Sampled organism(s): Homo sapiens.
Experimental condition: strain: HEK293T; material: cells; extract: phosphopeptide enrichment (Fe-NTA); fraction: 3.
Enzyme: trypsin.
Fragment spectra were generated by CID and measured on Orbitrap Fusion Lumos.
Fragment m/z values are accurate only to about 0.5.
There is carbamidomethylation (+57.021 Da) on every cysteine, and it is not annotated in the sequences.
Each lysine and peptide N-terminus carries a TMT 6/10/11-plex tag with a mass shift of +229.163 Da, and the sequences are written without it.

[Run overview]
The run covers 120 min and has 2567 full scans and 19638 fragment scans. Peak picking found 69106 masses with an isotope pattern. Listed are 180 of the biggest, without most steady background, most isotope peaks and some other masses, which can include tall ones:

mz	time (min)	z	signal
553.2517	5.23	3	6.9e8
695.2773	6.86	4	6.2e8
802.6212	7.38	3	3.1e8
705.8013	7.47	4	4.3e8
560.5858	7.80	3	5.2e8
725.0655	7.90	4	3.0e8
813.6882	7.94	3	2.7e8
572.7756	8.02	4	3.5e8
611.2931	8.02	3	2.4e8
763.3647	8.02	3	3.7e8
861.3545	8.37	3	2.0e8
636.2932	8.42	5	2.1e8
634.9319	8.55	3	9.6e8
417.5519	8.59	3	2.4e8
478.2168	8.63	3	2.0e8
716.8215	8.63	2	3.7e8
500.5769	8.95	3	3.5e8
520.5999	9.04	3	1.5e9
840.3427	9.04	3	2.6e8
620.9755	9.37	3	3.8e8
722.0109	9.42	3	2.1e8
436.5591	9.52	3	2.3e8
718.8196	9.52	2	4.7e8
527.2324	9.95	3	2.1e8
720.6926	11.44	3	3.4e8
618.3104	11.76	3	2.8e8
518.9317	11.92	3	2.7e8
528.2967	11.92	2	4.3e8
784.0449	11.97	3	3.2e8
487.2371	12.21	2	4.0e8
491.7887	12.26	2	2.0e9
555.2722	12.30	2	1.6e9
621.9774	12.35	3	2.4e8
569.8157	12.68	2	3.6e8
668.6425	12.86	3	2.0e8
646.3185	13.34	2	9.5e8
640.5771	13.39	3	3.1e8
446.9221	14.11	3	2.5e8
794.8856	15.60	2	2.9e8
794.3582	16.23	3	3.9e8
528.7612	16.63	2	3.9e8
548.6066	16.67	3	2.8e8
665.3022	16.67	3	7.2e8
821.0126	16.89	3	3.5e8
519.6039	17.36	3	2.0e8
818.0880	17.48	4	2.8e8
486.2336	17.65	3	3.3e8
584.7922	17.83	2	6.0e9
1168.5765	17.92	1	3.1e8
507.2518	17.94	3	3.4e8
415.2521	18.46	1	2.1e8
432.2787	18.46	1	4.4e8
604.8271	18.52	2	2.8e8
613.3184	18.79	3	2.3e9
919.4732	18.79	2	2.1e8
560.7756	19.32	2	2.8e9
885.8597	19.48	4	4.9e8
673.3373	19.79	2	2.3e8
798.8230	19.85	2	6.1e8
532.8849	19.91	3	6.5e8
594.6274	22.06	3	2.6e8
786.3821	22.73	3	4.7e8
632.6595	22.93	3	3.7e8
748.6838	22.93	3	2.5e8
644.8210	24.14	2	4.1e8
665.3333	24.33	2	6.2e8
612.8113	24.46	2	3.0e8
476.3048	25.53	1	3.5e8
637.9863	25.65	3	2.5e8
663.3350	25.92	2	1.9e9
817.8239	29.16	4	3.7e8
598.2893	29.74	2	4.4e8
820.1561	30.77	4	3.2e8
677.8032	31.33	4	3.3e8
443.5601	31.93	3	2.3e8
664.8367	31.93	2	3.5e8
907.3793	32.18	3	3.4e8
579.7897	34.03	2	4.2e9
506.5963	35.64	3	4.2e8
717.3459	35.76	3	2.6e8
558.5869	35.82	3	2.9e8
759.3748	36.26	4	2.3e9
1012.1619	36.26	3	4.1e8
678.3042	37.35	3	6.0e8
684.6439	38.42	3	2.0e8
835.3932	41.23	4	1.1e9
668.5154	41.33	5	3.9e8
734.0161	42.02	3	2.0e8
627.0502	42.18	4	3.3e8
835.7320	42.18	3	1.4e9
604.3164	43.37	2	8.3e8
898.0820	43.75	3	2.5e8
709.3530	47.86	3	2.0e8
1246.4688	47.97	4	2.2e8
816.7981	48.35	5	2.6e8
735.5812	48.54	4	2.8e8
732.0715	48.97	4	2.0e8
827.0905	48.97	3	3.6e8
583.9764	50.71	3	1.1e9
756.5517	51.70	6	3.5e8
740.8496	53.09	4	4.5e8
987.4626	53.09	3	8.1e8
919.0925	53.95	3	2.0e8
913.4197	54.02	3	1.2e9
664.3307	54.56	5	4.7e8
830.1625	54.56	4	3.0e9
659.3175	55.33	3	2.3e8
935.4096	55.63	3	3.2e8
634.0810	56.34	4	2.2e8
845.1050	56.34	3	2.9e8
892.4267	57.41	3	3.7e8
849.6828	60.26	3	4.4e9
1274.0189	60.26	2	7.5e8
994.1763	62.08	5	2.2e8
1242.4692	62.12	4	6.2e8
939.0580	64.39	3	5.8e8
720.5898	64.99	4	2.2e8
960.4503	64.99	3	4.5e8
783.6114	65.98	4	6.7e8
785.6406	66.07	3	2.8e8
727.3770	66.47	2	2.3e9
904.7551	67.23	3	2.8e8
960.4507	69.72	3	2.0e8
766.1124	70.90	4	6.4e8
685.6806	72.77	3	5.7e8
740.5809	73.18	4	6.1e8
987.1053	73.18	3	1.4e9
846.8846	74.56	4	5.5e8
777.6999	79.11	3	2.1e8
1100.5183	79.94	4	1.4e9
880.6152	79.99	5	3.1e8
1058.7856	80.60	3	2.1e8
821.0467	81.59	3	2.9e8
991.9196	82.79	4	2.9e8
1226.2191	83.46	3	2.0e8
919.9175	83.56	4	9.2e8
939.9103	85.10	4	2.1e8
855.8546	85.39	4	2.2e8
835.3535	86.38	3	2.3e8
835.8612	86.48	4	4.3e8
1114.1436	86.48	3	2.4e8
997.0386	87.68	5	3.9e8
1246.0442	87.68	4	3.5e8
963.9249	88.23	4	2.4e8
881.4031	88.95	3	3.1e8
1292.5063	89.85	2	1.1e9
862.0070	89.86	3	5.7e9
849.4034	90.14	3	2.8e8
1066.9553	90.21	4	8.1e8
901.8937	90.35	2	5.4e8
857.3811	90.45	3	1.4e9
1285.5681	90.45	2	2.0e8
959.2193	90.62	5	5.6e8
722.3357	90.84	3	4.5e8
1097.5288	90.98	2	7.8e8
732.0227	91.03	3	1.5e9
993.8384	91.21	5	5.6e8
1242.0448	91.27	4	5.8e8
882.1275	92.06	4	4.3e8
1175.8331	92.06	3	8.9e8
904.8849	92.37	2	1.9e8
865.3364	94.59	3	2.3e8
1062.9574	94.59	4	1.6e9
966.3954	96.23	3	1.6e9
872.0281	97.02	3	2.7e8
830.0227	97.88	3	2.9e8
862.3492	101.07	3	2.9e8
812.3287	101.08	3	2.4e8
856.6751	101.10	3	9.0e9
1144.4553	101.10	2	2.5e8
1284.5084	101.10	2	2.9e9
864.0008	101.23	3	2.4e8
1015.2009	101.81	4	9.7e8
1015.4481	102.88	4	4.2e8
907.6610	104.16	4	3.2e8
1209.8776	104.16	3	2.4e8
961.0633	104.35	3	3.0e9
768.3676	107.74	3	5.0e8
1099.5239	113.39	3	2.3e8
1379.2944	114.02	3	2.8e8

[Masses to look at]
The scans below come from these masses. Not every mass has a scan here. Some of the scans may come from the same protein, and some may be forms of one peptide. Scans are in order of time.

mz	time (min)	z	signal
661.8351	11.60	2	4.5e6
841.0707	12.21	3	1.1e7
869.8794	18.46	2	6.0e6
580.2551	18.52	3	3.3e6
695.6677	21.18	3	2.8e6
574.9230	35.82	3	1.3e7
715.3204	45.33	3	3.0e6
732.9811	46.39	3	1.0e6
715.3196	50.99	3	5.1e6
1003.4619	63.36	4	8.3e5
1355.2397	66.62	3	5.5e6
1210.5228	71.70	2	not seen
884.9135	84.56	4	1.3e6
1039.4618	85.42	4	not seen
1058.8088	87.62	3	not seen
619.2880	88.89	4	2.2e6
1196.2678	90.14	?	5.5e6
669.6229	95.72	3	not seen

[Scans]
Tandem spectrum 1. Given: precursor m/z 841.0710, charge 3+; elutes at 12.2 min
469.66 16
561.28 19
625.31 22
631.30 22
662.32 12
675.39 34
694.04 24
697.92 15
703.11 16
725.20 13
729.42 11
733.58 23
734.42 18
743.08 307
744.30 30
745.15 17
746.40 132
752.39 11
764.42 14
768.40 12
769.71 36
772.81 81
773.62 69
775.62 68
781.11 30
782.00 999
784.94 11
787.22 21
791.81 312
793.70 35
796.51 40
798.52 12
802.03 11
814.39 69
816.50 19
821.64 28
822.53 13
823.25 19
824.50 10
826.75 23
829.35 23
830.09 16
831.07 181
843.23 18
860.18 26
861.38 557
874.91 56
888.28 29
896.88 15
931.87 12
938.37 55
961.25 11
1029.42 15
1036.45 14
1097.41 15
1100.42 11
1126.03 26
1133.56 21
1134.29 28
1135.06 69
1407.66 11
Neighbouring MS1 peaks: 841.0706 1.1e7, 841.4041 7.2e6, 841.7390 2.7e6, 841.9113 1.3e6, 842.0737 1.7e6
Leading candidate: GSQEDDPAATQRPPS[Phospho]NGGAK, 99%
Source protein: Transcription factor 20 (TCF20, Q9UGU0)
Peak identities:
y14-H3PO4²⁺ or y13²⁺: 782.00
b6: 861.38
b13²⁺: 791.81
b12²⁺: 743.08
y14²⁺: 831.07
b5: 746.40
b15-H3PO4²⁺: 874.91
y8-H3PO4: 938.37
y5: 675.39
y13-H3PO4²⁺: 733.58
b4: 631.30

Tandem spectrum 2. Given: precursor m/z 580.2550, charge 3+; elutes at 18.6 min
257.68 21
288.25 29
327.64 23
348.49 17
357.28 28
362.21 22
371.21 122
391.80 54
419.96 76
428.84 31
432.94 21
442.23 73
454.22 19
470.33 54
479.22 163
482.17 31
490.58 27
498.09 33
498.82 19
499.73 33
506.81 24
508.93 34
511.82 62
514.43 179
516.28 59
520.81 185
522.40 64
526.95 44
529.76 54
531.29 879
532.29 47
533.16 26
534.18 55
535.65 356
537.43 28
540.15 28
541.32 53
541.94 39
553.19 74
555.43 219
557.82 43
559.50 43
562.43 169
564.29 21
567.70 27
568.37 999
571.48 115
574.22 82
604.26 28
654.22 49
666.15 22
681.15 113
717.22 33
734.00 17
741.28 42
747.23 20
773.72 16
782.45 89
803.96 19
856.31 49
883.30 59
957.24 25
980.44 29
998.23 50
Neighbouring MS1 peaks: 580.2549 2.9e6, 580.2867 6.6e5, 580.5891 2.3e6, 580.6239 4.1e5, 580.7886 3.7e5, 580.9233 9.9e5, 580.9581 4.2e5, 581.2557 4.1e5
Leading candidate: YM[Oxidation]NSDTTS[Phospho]PELR, 98%
Source protein: Paired amphipathic helix protein Sin3a (SIN3A, Q96ST3)
Peak identities:
b7-H2O²⁺: 520.81
y4: 514.43
b6²⁺: 479.22
b4²⁺: 371.21
y5: 681.15
y6: 782.45
precursor-H2O³⁺: 574.22
y7²⁺: 442.23
y7: 883.30
y6²⁺: 391.80
b3: 654.22
b5: 856.31
b4: 741.28
y8²⁺: 499.73
y2: 288.25
b2: 540.15
b8-H3PO4²⁺: 564.29

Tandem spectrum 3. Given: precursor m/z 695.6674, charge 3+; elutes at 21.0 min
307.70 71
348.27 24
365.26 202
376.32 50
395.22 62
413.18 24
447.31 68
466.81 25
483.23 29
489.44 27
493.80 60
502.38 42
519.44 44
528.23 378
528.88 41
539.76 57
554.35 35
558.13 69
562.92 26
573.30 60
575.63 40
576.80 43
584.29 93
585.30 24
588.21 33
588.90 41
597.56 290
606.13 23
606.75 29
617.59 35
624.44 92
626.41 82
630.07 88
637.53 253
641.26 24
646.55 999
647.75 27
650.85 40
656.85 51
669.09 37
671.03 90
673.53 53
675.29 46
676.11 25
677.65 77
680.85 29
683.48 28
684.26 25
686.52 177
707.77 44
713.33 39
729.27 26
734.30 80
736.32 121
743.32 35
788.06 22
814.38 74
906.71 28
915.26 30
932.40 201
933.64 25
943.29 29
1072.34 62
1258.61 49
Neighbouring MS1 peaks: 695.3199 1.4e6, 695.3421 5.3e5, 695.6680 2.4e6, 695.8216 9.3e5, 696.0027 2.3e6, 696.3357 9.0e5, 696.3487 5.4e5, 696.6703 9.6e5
Leading candidate: RLDDQES[Phospho]PVYAAQQR, 99%
Source protein: Paired amphipathic helix protein Sin3a (SIN3A, Q96ST3)
Peak identities:
b7-H3PO4²⁺: 528.23
b4²⁺: 365.26
y8: 932.40
y6 or y12²⁺: 736.32
y11-H3PO4²⁺: 630.07
y5: 573.30
y11-H3PO4: 1258.61
b9²⁺: 675.29
b10-H3PO4²⁺: 707.77
b8-H3PO4²⁺: 576.80
y4: 502.38
b11-H3PO4²⁺: 743.32
b4: 729.27
y8²⁺: 466.81
y3-H2O: 413.18

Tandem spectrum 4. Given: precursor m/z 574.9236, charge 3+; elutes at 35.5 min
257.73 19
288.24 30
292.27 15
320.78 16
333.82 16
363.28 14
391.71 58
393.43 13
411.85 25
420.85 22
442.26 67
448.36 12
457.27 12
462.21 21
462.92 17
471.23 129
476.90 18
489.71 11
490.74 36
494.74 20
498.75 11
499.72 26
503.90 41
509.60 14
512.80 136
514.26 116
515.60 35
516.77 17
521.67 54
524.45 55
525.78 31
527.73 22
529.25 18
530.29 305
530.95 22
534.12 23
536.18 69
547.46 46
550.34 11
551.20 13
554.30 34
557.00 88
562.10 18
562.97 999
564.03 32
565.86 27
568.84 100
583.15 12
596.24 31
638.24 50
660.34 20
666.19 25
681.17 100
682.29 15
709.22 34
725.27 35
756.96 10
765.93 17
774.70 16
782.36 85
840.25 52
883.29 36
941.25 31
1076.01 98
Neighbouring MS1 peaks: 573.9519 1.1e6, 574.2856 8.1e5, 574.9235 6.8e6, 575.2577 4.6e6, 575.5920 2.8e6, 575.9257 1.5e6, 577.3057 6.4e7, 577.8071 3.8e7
Against scan 2, the neutral mass is about 15.99 Da lighter. Shared peaks include scan 2's y2, y4, y5, y6, y6²⁺, y7, y7²⁺ and y8²⁺. Shifted by that mass, divided by the ion's charge: that scan's b3 to 638.24, b4 to 725.27, b5 to 840.25, b6²⁺ to 471.23.
Leading candidate: YMNSDTTS[Phospho]PELR, 98%
Source protein: Paired amphipathic helix protein Sin3a (SIN3A, Q96ST3)
Peak identities:
b7-H2O²⁺: 512.80
b6²⁺: 471.23
y4: 514.26
precursor-H2O³⁺: 568.84
y5: 681.17
y6: 782.36
y7²⁺: 442.26
y6²⁺: 391.71
b7²⁺: 521.67
b5: 840.25
b3: 638.24
y7: 883.29
b4: 725.27
b10-H2O²⁺: 709.22
b8-H2O²⁺: 596.24
b6: 941.25
y2: 288.24
y8²⁺: 499.72
y9-H2O²⁺: 534.12
b6-H2O²⁺: 462.21
y5 isotope: 682.29

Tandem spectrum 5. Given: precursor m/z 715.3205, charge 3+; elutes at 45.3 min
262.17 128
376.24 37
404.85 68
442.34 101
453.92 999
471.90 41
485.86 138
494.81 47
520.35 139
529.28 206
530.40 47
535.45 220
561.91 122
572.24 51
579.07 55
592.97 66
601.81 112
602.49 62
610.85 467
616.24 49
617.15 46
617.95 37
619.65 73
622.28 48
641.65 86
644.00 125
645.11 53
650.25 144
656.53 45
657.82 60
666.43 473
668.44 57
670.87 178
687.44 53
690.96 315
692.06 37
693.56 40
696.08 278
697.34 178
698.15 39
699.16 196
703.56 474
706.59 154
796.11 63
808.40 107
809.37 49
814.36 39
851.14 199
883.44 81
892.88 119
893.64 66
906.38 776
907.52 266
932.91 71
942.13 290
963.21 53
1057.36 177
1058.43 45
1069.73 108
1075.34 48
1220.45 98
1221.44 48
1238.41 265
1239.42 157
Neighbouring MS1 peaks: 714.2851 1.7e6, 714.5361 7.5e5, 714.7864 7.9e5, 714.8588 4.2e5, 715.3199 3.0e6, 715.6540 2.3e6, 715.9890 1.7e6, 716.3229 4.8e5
Leading candidate: SSS[Phospho]VGSSSSYPIS[Phospho]PAVSR, 35%; else SS[Phospho]SVGSSSSYPIS[Phospho]PAVSR, 35%; else S[Phospho]SSVGSSSSYPIS[Phospho]PAVSR, 15%; else SSSVGS[Phospho]SSSYPIS[Phospho]PAVSR, 10%
Too few site-determining ions to place the modification firmly.
Source protein: Plectin (PLEC, Q15149)
Peak identities (best match):
y8²⁺: 453.92
y8: 906.38
b10-H2O²⁺: 610.85
b16²⁺: 942.13
y6: 696.08
y8 isotope: 907.52
b10: 1238.41
y9²⁺: 535.45
y5: 529.28
b9-H2O: 1057.36
b10 isotope: 1239.42
y2: 262.17
y8-H3PO4 or b13²⁺: 808.40
b10-H2O: 1220.45
b15-H2O²⁺ or b7-H2O: 883.44
b16-H2O²⁺: 932.91
y8-H3PO4²⁺: 404.85
b11²⁺: 668.44
b4-H3PO4: 572.24
b9: 1075.34
y11²⁺: 622.28
b10-H2O isotope: 1221.44
y5 isotope: 530.40
b6: 814.36
a2: 376.24

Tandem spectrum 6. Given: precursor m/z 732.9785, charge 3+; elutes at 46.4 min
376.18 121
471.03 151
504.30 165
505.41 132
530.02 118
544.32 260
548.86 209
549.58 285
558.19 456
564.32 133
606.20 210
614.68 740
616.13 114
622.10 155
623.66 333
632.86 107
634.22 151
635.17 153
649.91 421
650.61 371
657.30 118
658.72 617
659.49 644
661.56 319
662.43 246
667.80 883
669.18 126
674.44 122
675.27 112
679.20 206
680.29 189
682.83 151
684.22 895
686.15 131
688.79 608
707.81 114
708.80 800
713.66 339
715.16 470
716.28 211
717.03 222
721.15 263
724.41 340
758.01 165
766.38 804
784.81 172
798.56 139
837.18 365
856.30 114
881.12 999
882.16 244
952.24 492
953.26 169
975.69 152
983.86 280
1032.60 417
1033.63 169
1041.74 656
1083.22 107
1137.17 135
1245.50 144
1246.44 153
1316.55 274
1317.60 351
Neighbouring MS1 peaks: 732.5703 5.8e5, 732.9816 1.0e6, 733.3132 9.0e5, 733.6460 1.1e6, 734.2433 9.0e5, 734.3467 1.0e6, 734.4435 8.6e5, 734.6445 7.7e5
Leading candidate: LGGSPTNGNSMAPSS[Phospho]PDSDP, 65%; else LGGSPTNGNSMAPSSPDS[Phospho]DP, 15%; else LGGSPTNGNSMAPS[Phospho]SPDSDP, 5%
Too few site-determining ions to place the modification firmly.
Source protein: Diphosphoinositol polyphosphate phosphohydrolase 3-alpha (NUDT10, Q8NFP7) (or a close relative)
Peak identities (best match):
y8: 881.12
b19²⁺: 1041.74
b12²⁺: 658.72
y9: 952.24
b10²⁺: 558.19
b12-H2O²⁺: 649.91
b19-H2O²⁺: 1032.60
b6-H2O: 724.41
b11²⁺: 623.66
b18²⁺: 983.86
b12: 1316.55
b4: 544.32
y8 isotope: 882.16
b10-H2O²⁺: 548.86
y6-H2O: 679.20
y9 isotope: 953.26
b11: 1245.50
y7-H3PO4: 686.15
y5: 530.02
b7: 856.30
b13²⁺: 707.81
y10: 1083.22

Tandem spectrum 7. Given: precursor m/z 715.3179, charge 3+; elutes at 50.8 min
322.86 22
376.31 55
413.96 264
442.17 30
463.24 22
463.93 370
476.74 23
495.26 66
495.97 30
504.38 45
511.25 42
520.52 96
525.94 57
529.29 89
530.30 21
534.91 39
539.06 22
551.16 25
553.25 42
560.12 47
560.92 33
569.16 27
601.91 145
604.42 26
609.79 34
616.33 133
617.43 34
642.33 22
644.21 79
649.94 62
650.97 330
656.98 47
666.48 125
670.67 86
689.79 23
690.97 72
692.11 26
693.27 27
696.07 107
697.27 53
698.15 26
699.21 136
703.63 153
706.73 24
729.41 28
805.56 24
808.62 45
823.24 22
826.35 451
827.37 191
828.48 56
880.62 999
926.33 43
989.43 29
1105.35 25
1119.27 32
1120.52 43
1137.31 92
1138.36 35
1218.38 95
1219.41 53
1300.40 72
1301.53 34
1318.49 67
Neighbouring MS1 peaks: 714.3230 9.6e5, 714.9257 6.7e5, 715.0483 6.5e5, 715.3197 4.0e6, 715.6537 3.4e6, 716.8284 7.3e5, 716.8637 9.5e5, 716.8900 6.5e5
Leading candidate: SS[Phospho]S[Phospho]VGSSSSYPISPAVSR, 10%; else S[Phospho]SSVGS[Phospho]SSSYPISPAVSR, 10%; else S[Phospho]SS[Phospho]VGSSSSYPISPAVSR, 10%; else SS[Phospho]SVGS[Phospho]SSSYPISPAVSR, 10%
Too few site-determining ions to place the modification firmly.
Source protein: Plectin (PLEC, Q15149), if the peptide is right
Peak identities (best match):
y8: 826.35
b10-H2O²⁺: 650.97
y8²⁺: 413.96
y8 isotope: 827.37
b11-H2O²⁺: 699.21
y6: 616.33
b9-H2O: 1137.31
y5: 529.29
b10: 1318.49
y9²⁺: 495.26
b3-H3PO4: 553.25
y5-H2O: 511.25
b9-H2O isotope: 1138.36
y6 isotope: 617.43
y7: 729.41
y5 isotope: 530.30

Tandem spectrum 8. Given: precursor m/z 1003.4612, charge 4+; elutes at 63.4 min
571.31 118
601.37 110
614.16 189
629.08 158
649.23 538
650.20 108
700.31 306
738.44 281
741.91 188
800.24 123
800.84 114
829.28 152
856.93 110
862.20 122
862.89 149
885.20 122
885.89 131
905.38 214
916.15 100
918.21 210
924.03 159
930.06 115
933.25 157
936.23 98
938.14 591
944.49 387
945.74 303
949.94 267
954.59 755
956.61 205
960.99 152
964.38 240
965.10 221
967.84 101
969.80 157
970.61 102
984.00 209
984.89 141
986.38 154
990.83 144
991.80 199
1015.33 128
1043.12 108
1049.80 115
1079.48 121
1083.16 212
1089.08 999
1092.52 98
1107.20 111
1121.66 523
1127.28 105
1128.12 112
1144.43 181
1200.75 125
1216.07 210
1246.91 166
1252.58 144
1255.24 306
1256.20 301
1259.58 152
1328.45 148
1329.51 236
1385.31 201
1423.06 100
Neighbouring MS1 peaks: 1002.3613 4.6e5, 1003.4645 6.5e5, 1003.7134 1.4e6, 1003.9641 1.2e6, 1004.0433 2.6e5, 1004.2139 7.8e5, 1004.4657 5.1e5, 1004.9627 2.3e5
Leading candidate: NQVEEDAEDS[Phospho]GEADDEEKPEIHKPGQNSF, 98%
Source protein: WD repeat and HMG-box DNA-binding protein 1 (WDHD1, O75717)
Peak identities:
b23-H3PO4³⁺: 1089.08
y6: 649.23
b23³⁺: 1121.66
b6: 944.49
b4: 700.31
b18-H3PO4²⁺: 1216.07
b8: 1144.43
b9: 1259.58
b5: 829.28
b10-H3PO4: 1328.45
b7: 1015.33
b3: 571.31
y14²⁺: 1049.80
y15²⁺: 1107.20
y6 isotope: 650.20

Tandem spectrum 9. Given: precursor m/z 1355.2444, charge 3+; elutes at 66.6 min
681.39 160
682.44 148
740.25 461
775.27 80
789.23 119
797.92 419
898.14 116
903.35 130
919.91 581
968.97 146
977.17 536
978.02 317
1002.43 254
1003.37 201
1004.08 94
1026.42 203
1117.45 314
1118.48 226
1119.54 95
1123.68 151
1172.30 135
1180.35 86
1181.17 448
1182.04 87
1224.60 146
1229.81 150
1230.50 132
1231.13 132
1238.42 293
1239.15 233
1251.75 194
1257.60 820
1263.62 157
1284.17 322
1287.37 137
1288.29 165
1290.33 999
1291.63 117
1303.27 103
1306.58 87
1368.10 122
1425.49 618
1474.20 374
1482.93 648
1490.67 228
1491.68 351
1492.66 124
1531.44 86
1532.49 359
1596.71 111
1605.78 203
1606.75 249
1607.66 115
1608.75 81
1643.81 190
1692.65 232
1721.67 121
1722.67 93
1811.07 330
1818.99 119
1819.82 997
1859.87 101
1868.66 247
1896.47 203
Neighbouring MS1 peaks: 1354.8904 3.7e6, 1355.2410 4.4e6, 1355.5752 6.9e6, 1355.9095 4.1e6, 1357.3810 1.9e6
Leading candidate: VPVRPPQ[Deamidated]QYS[Phospho]DDEDDYEDDEEDDVQNTNSALR, 60%; else VPVRPPQQ[Deamidated]YS[Phospho]DDEDDYEDDEEDDVQNTNSALR, 30%
Source protein: Ubiquitin carboxyl-terminal hydrolase BAP1 (BAP1, Q92560)
Peak identities (best match):
y30²⁺: 1819.82
b23-H3PO4²⁺: 1482.93
b22-H3PO4²⁺: 1425.49
b14-H3PO4²⁺: 919.91
b11-H3PO4²⁺: 740.25
b18-H3PO4²⁺: 1181.17
b12-H3PO4²⁺: 797.92
b22²⁺: 1474.20
b24-H3PO4²⁺: 1532.49
y10: 1117.45
b19-H3PO4²⁺: 1238.42
y9: 1002.43
y14 isotope: 1606.75
y31²⁺: 1868.66
b12: 1692.65
y13: 1490.67
y10 isotope: 1118.48
b15²⁺: 1026.42
y14: 1605.78
b31-H3PO4²⁺: 1896.47
y9 isotope: 1003.37
y27²⁺: 1643.81
b4: 681.39
b17-H3PO4²⁺: 1123.68
b18²⁺: 1229.81
b14²⁺: 968.97
b19²⁺: 1287.37
b17²⁺: 1172.30
y8: 903.35
b11²⁺: 789.23
b20-H3PO4²⁺: 1303.27
b23²⁺: 1531.44
y7: 775.27

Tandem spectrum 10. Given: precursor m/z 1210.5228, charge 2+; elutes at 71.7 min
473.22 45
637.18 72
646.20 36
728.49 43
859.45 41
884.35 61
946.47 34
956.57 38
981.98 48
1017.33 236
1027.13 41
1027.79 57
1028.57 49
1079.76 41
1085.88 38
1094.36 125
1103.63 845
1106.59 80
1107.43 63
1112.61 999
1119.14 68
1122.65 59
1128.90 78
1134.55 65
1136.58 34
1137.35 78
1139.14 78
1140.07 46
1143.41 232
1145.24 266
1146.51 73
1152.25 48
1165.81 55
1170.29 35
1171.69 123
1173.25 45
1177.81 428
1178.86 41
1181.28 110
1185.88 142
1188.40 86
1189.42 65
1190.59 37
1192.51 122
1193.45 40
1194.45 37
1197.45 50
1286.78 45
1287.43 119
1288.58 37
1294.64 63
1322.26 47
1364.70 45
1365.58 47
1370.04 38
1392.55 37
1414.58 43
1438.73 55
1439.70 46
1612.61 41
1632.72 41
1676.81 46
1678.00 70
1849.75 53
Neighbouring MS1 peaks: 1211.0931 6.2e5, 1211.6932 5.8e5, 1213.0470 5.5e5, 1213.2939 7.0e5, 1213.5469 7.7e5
Leading candidate: ITLSSQSAS[Phospho]SS[Phospho]SEEGYLER, 20%; else ITLSSQSASS[Phospho]S[Phospho]SEEGYLER, 20%; else ITLSSQSAS[Phospho]S[Phospho]SSEEGYLER, 15%; else ITLSSQSASS[Phospho]SS[Phospho]EEGYLER, 10%
Too few site-determining ions to place the modification firmly.
Source protein: Histone acetyltransferase KAT6A (KAT6A, Q92794), if the peptide is right
Peak identities (best match):
b8: 1017.33
y5: 637.18
b11: 1438.73
b11 isotope: 1439.70
b6: 859.45
b7: 946.47

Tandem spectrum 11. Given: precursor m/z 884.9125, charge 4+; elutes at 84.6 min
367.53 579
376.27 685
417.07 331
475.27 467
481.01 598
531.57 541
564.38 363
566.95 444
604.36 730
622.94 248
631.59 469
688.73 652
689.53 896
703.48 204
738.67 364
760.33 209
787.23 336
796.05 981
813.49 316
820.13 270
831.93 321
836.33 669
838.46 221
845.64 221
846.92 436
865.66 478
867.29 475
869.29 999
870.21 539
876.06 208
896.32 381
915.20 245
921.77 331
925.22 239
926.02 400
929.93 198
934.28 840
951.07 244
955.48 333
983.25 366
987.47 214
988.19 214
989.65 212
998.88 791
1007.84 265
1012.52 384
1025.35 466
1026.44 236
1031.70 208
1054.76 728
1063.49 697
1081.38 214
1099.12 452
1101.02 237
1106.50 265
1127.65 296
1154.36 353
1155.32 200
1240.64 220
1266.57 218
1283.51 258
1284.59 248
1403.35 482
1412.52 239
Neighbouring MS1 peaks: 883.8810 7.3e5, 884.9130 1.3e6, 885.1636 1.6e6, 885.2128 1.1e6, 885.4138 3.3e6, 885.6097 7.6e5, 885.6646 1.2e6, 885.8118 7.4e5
Leading candidate: GDLS[Phospho]DVEEEEEEEM[Oxidation]DVDEATGAVKK, 99%
Source protein: Paired amphipathic helix protein Sin3a (SIN3A, Q96ST3)
Peak identities:
y12²⁺: 869.29
y13²⁺: 934.28
y14²⁺: 998.88
y15²⁺: 1063.49
y1: 376.27
b12²⁺: 836.33
y5²⁺: 481.01
y6²⁺: 531.57
y8²⁺: 631.59
b7: 1025.35
b6: 896.32
y10²⁺: 738.67
y16²⁺: 1127.65
b9: 1283.51
b9 isotope: 1284.59
b14-H3PO4²⁺ or y13-H2O²⁺: 925.22
b10: 1412.52
b7 isotope: 1026.44
y18³⁺: 838.46
b16²⁺: 1081.38
y14-H2O²⁺: 989.65
b15²⁺ or b16-H3PO4²⁺: 1031.70

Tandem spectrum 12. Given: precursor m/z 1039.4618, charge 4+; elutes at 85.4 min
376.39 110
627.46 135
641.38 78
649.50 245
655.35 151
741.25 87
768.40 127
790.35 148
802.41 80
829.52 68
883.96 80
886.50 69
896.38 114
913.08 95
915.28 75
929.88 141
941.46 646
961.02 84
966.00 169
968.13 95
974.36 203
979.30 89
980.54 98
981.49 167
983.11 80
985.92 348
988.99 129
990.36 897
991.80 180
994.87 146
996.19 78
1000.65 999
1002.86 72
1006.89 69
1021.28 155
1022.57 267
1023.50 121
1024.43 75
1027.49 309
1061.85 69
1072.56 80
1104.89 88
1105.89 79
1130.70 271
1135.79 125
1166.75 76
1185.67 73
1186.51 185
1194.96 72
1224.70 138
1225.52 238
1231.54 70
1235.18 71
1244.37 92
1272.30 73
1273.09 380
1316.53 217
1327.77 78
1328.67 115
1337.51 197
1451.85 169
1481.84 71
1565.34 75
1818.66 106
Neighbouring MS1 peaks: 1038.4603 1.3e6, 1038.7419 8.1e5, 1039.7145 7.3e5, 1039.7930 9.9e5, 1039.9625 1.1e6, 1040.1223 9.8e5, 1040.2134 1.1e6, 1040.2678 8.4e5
Leading candidate: AASPVLQEDIDIEGVQSEGQDN[Deamidated]GAEDS[Phospho]GDTEDELRR, 50%; else AASPVLQEDIDIEGVQSEGQ[Deamidated]DNGAEDS[Phospho]GDTEDELRR, 20%; else AASPVLQEDIDIEGVQ[Deamidated]SEGQDNGAEDS[Phospho]GDTEDELRR, 15%
Source protein: DNA repair protein XRCC1 (XRCC1, P18887)
Peak identities (best match):
y23²⁺: 1273.09
y24²⁺: 1337.51
b17²⁺: 991.80
y26²⁺: 1451.85
b5: 655.35
y25³⁺: 929.88
a5 or b10²⁺: 627.46
b6: 768.40
y24-H2O²⁺: 1328.67
b7: 896.38
y26³⁺: 968.13
y22²⁺: 1244.37
y9-H2O: 1072.56
b15²⁺: 883.96
b24²⁺: 1327.77
y21²⁺: 1194.96
b12: 1481.84

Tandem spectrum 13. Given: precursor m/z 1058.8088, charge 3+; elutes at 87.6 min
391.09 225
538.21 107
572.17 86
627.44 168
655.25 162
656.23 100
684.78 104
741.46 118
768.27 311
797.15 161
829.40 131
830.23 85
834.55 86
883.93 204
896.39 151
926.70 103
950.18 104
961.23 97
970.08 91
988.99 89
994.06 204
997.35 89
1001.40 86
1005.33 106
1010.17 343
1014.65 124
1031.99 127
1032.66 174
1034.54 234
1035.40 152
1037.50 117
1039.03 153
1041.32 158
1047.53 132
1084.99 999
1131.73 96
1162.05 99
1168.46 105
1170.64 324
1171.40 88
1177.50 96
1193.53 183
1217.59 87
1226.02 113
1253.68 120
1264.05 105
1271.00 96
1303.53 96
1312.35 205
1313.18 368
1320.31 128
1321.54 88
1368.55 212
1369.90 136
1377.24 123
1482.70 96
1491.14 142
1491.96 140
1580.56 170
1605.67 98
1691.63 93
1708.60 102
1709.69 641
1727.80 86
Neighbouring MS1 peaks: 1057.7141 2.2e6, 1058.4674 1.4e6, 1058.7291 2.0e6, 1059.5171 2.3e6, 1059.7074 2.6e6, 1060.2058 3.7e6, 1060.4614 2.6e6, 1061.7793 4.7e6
Leading candidate: AASPVLQEDIDIEGVQSEGQDNGAEDSGD, 60%
Source protein: DNA repair protein XRCC1 (XRCC1, P18887), if the peptide is right
Peak identities:
b19²⁺: 1084.99
b6: 768.27
b11: 1368.55
b15²⁺: 883.93
b5: 655.25
b7: 896.39
b12²⁺: 741.46
b4-H2O: 538.21
b14²⁺: 834.55

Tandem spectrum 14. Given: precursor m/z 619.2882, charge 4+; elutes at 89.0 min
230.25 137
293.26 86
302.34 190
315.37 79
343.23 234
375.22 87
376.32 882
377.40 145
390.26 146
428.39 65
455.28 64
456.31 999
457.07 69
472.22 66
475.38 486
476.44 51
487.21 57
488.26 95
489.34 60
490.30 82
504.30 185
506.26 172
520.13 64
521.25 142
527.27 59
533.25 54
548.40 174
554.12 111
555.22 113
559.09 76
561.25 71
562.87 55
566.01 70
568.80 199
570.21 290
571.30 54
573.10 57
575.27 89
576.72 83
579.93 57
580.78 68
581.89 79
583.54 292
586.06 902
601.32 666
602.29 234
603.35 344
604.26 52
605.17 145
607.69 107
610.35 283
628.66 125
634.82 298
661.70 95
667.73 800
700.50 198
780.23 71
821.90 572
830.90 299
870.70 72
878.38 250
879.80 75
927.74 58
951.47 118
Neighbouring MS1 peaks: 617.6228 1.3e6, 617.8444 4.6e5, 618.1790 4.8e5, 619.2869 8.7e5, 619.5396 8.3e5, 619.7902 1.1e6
Leading candidate: IIYDS[Phospho]DS[Phospho]ESEETLQVK, 70%; else IIYDSDS[Phospho]ES[Phospho]EETLQVK, 10%; else IIYDS[Phospho]DSES[Phospho]EETLQVK, 5%
Too few site-determining ions to place the modification firmly.
Source protein: Replication factor C subunit 1 (RFC1, P35251)
Peak identities (best match):
b2: 456.31
y1: 376.32
b3-H2O: 601.32
y12-H3PO4²⁺: 821.90
y2: 475.38
y3: 603.35
b12-H3PO4²⁺: 830.90
b1: 343.23
b3-H2O isotope: 602.29
b9²⁺: 700.50
y3²⁺: 302.34
y1 isotope: 377.40
b14-H3PO4²⁺: 951.47
b8-H3PO4²⁺: 607.69
y8²⁺: 581.89
b11-H3PO4²⁺: 780.23
a2: 428.39
y3 isotope: 604.26
y2 isotope: 476.44

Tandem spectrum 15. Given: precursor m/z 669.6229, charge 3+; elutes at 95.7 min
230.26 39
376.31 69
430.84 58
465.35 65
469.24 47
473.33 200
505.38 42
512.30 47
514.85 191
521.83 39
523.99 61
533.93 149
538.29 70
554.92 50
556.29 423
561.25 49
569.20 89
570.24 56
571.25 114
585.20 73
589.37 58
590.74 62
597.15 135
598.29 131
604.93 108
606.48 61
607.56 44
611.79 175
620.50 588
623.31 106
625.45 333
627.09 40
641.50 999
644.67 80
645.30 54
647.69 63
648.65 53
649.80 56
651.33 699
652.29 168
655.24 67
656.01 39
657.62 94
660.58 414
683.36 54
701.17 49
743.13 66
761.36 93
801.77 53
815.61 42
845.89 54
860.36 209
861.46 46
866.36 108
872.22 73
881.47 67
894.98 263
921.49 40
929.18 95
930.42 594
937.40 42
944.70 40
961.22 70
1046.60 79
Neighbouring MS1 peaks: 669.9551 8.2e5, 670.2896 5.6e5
Leading candidate: AMESLVSVMT[Phospho]DEEGAE, 60%; else AMESLVS[Phospho]VMTDEEGAE, 30%
Too few site-determining ions to place the modification firmly.
Source protein: Isoform 8 of Dystrophin (DMD, P11532-14) (or a close relative)
Peak identities (best match):
b15²⁺: 930.42
b14²⁺: 894.98
b6: 860.36
b8-H2O²⁺: 514.85
y5: 533.93
b13²⁺: 866.36
b5: 761.36
b8: 1046.60
y8: 961.22
b15-H3PO4²⁺: 881.47
b9²⁺: 589.37
b14-H3PO4²⁺: 845.89
b12²⁺: 801.77
b3: 561.25
b6 isotope: 861.46

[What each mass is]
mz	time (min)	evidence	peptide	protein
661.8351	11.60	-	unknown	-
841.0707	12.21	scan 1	GSQEDDPAATQRPPS[Phospho]NGGAK	TCF20
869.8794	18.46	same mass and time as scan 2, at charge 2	YM[Oxidation]NSDTTS[Phospho]PELR	SIN3A
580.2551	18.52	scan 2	YM[Oxidation]NSDTTS[Phospho]PELR	SIN3A
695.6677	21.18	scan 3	RLDDQES[Phospho]PVYAAQQR	SIN3A
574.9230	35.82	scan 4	YMNSDTTS[Phospho]PELR	SIN3A
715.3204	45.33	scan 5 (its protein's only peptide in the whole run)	SSS[Phospho]VGSSSSYPIS[Phospho]PAVSR (site uncertain)	PLEC (rests on one peptide)
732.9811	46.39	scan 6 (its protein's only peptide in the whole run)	LGGSPTNGNSMAPSS[Phospho]PDSDP (site uncertain)	NUDT10 (or a close relative) (rests on one peptide)
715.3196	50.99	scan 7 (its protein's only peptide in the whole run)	SS[Phospho]S[Phospho]VGSSSSYPISPAVSR (only a guess)	PLEC, if the peptide is right (rests on one peptide)
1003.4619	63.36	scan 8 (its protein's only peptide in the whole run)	NQVEEDAEDS[Phospho]GEADDEEKPEIHKPGQNSF	WDHD1 (rests on one peptide)
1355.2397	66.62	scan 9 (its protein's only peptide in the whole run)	VPVRPPQ[Deamidated]QYS[Phospho]DDEDDYEDDEEDDVQNTNSALR (uncertain)	BAP1 (rests on one peptide)
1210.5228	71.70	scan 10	ITLSSQSAS[Phospho]SS[Phospho]SEEGYLER (only a guess)	KAT6A, if the peptide is right
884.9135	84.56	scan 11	GDLS[Phospho]DVEEEEEEEM[Oxidation]DVDEATGAVKK	SIN3A
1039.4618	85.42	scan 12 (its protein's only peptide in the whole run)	AASPVLQEDIDIEGVQSEGQDN[Deamidated]GAEDS[Phospho]GDTEDELRR (uncertain)	XRCC1 (rests on one peptide)
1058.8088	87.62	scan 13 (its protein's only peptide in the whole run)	AASPVLQEDIDIEGVQSEGQDNGAEDSGD (uncertain)	XRCC1, if the peptide is right (rests on one peptide)
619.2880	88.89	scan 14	IIYDS[Phospho]DS[Phospho]ESEETLQVK (site uncertain)	RFC1
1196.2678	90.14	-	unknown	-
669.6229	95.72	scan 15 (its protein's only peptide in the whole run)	AMESLVSVMT[Phospho]DEEGAE (site uncertain)	DMD (or a close relative) (rests on one peptide)

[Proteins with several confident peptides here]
- Scans 2, 3, 4 and 11: 3 peptides of Paired amphipathic helix protein Sin3a (SIN3A, Q96ST3). These scans cover residues 4-18, 829-853 and 1105-1116 of its 1273 residues.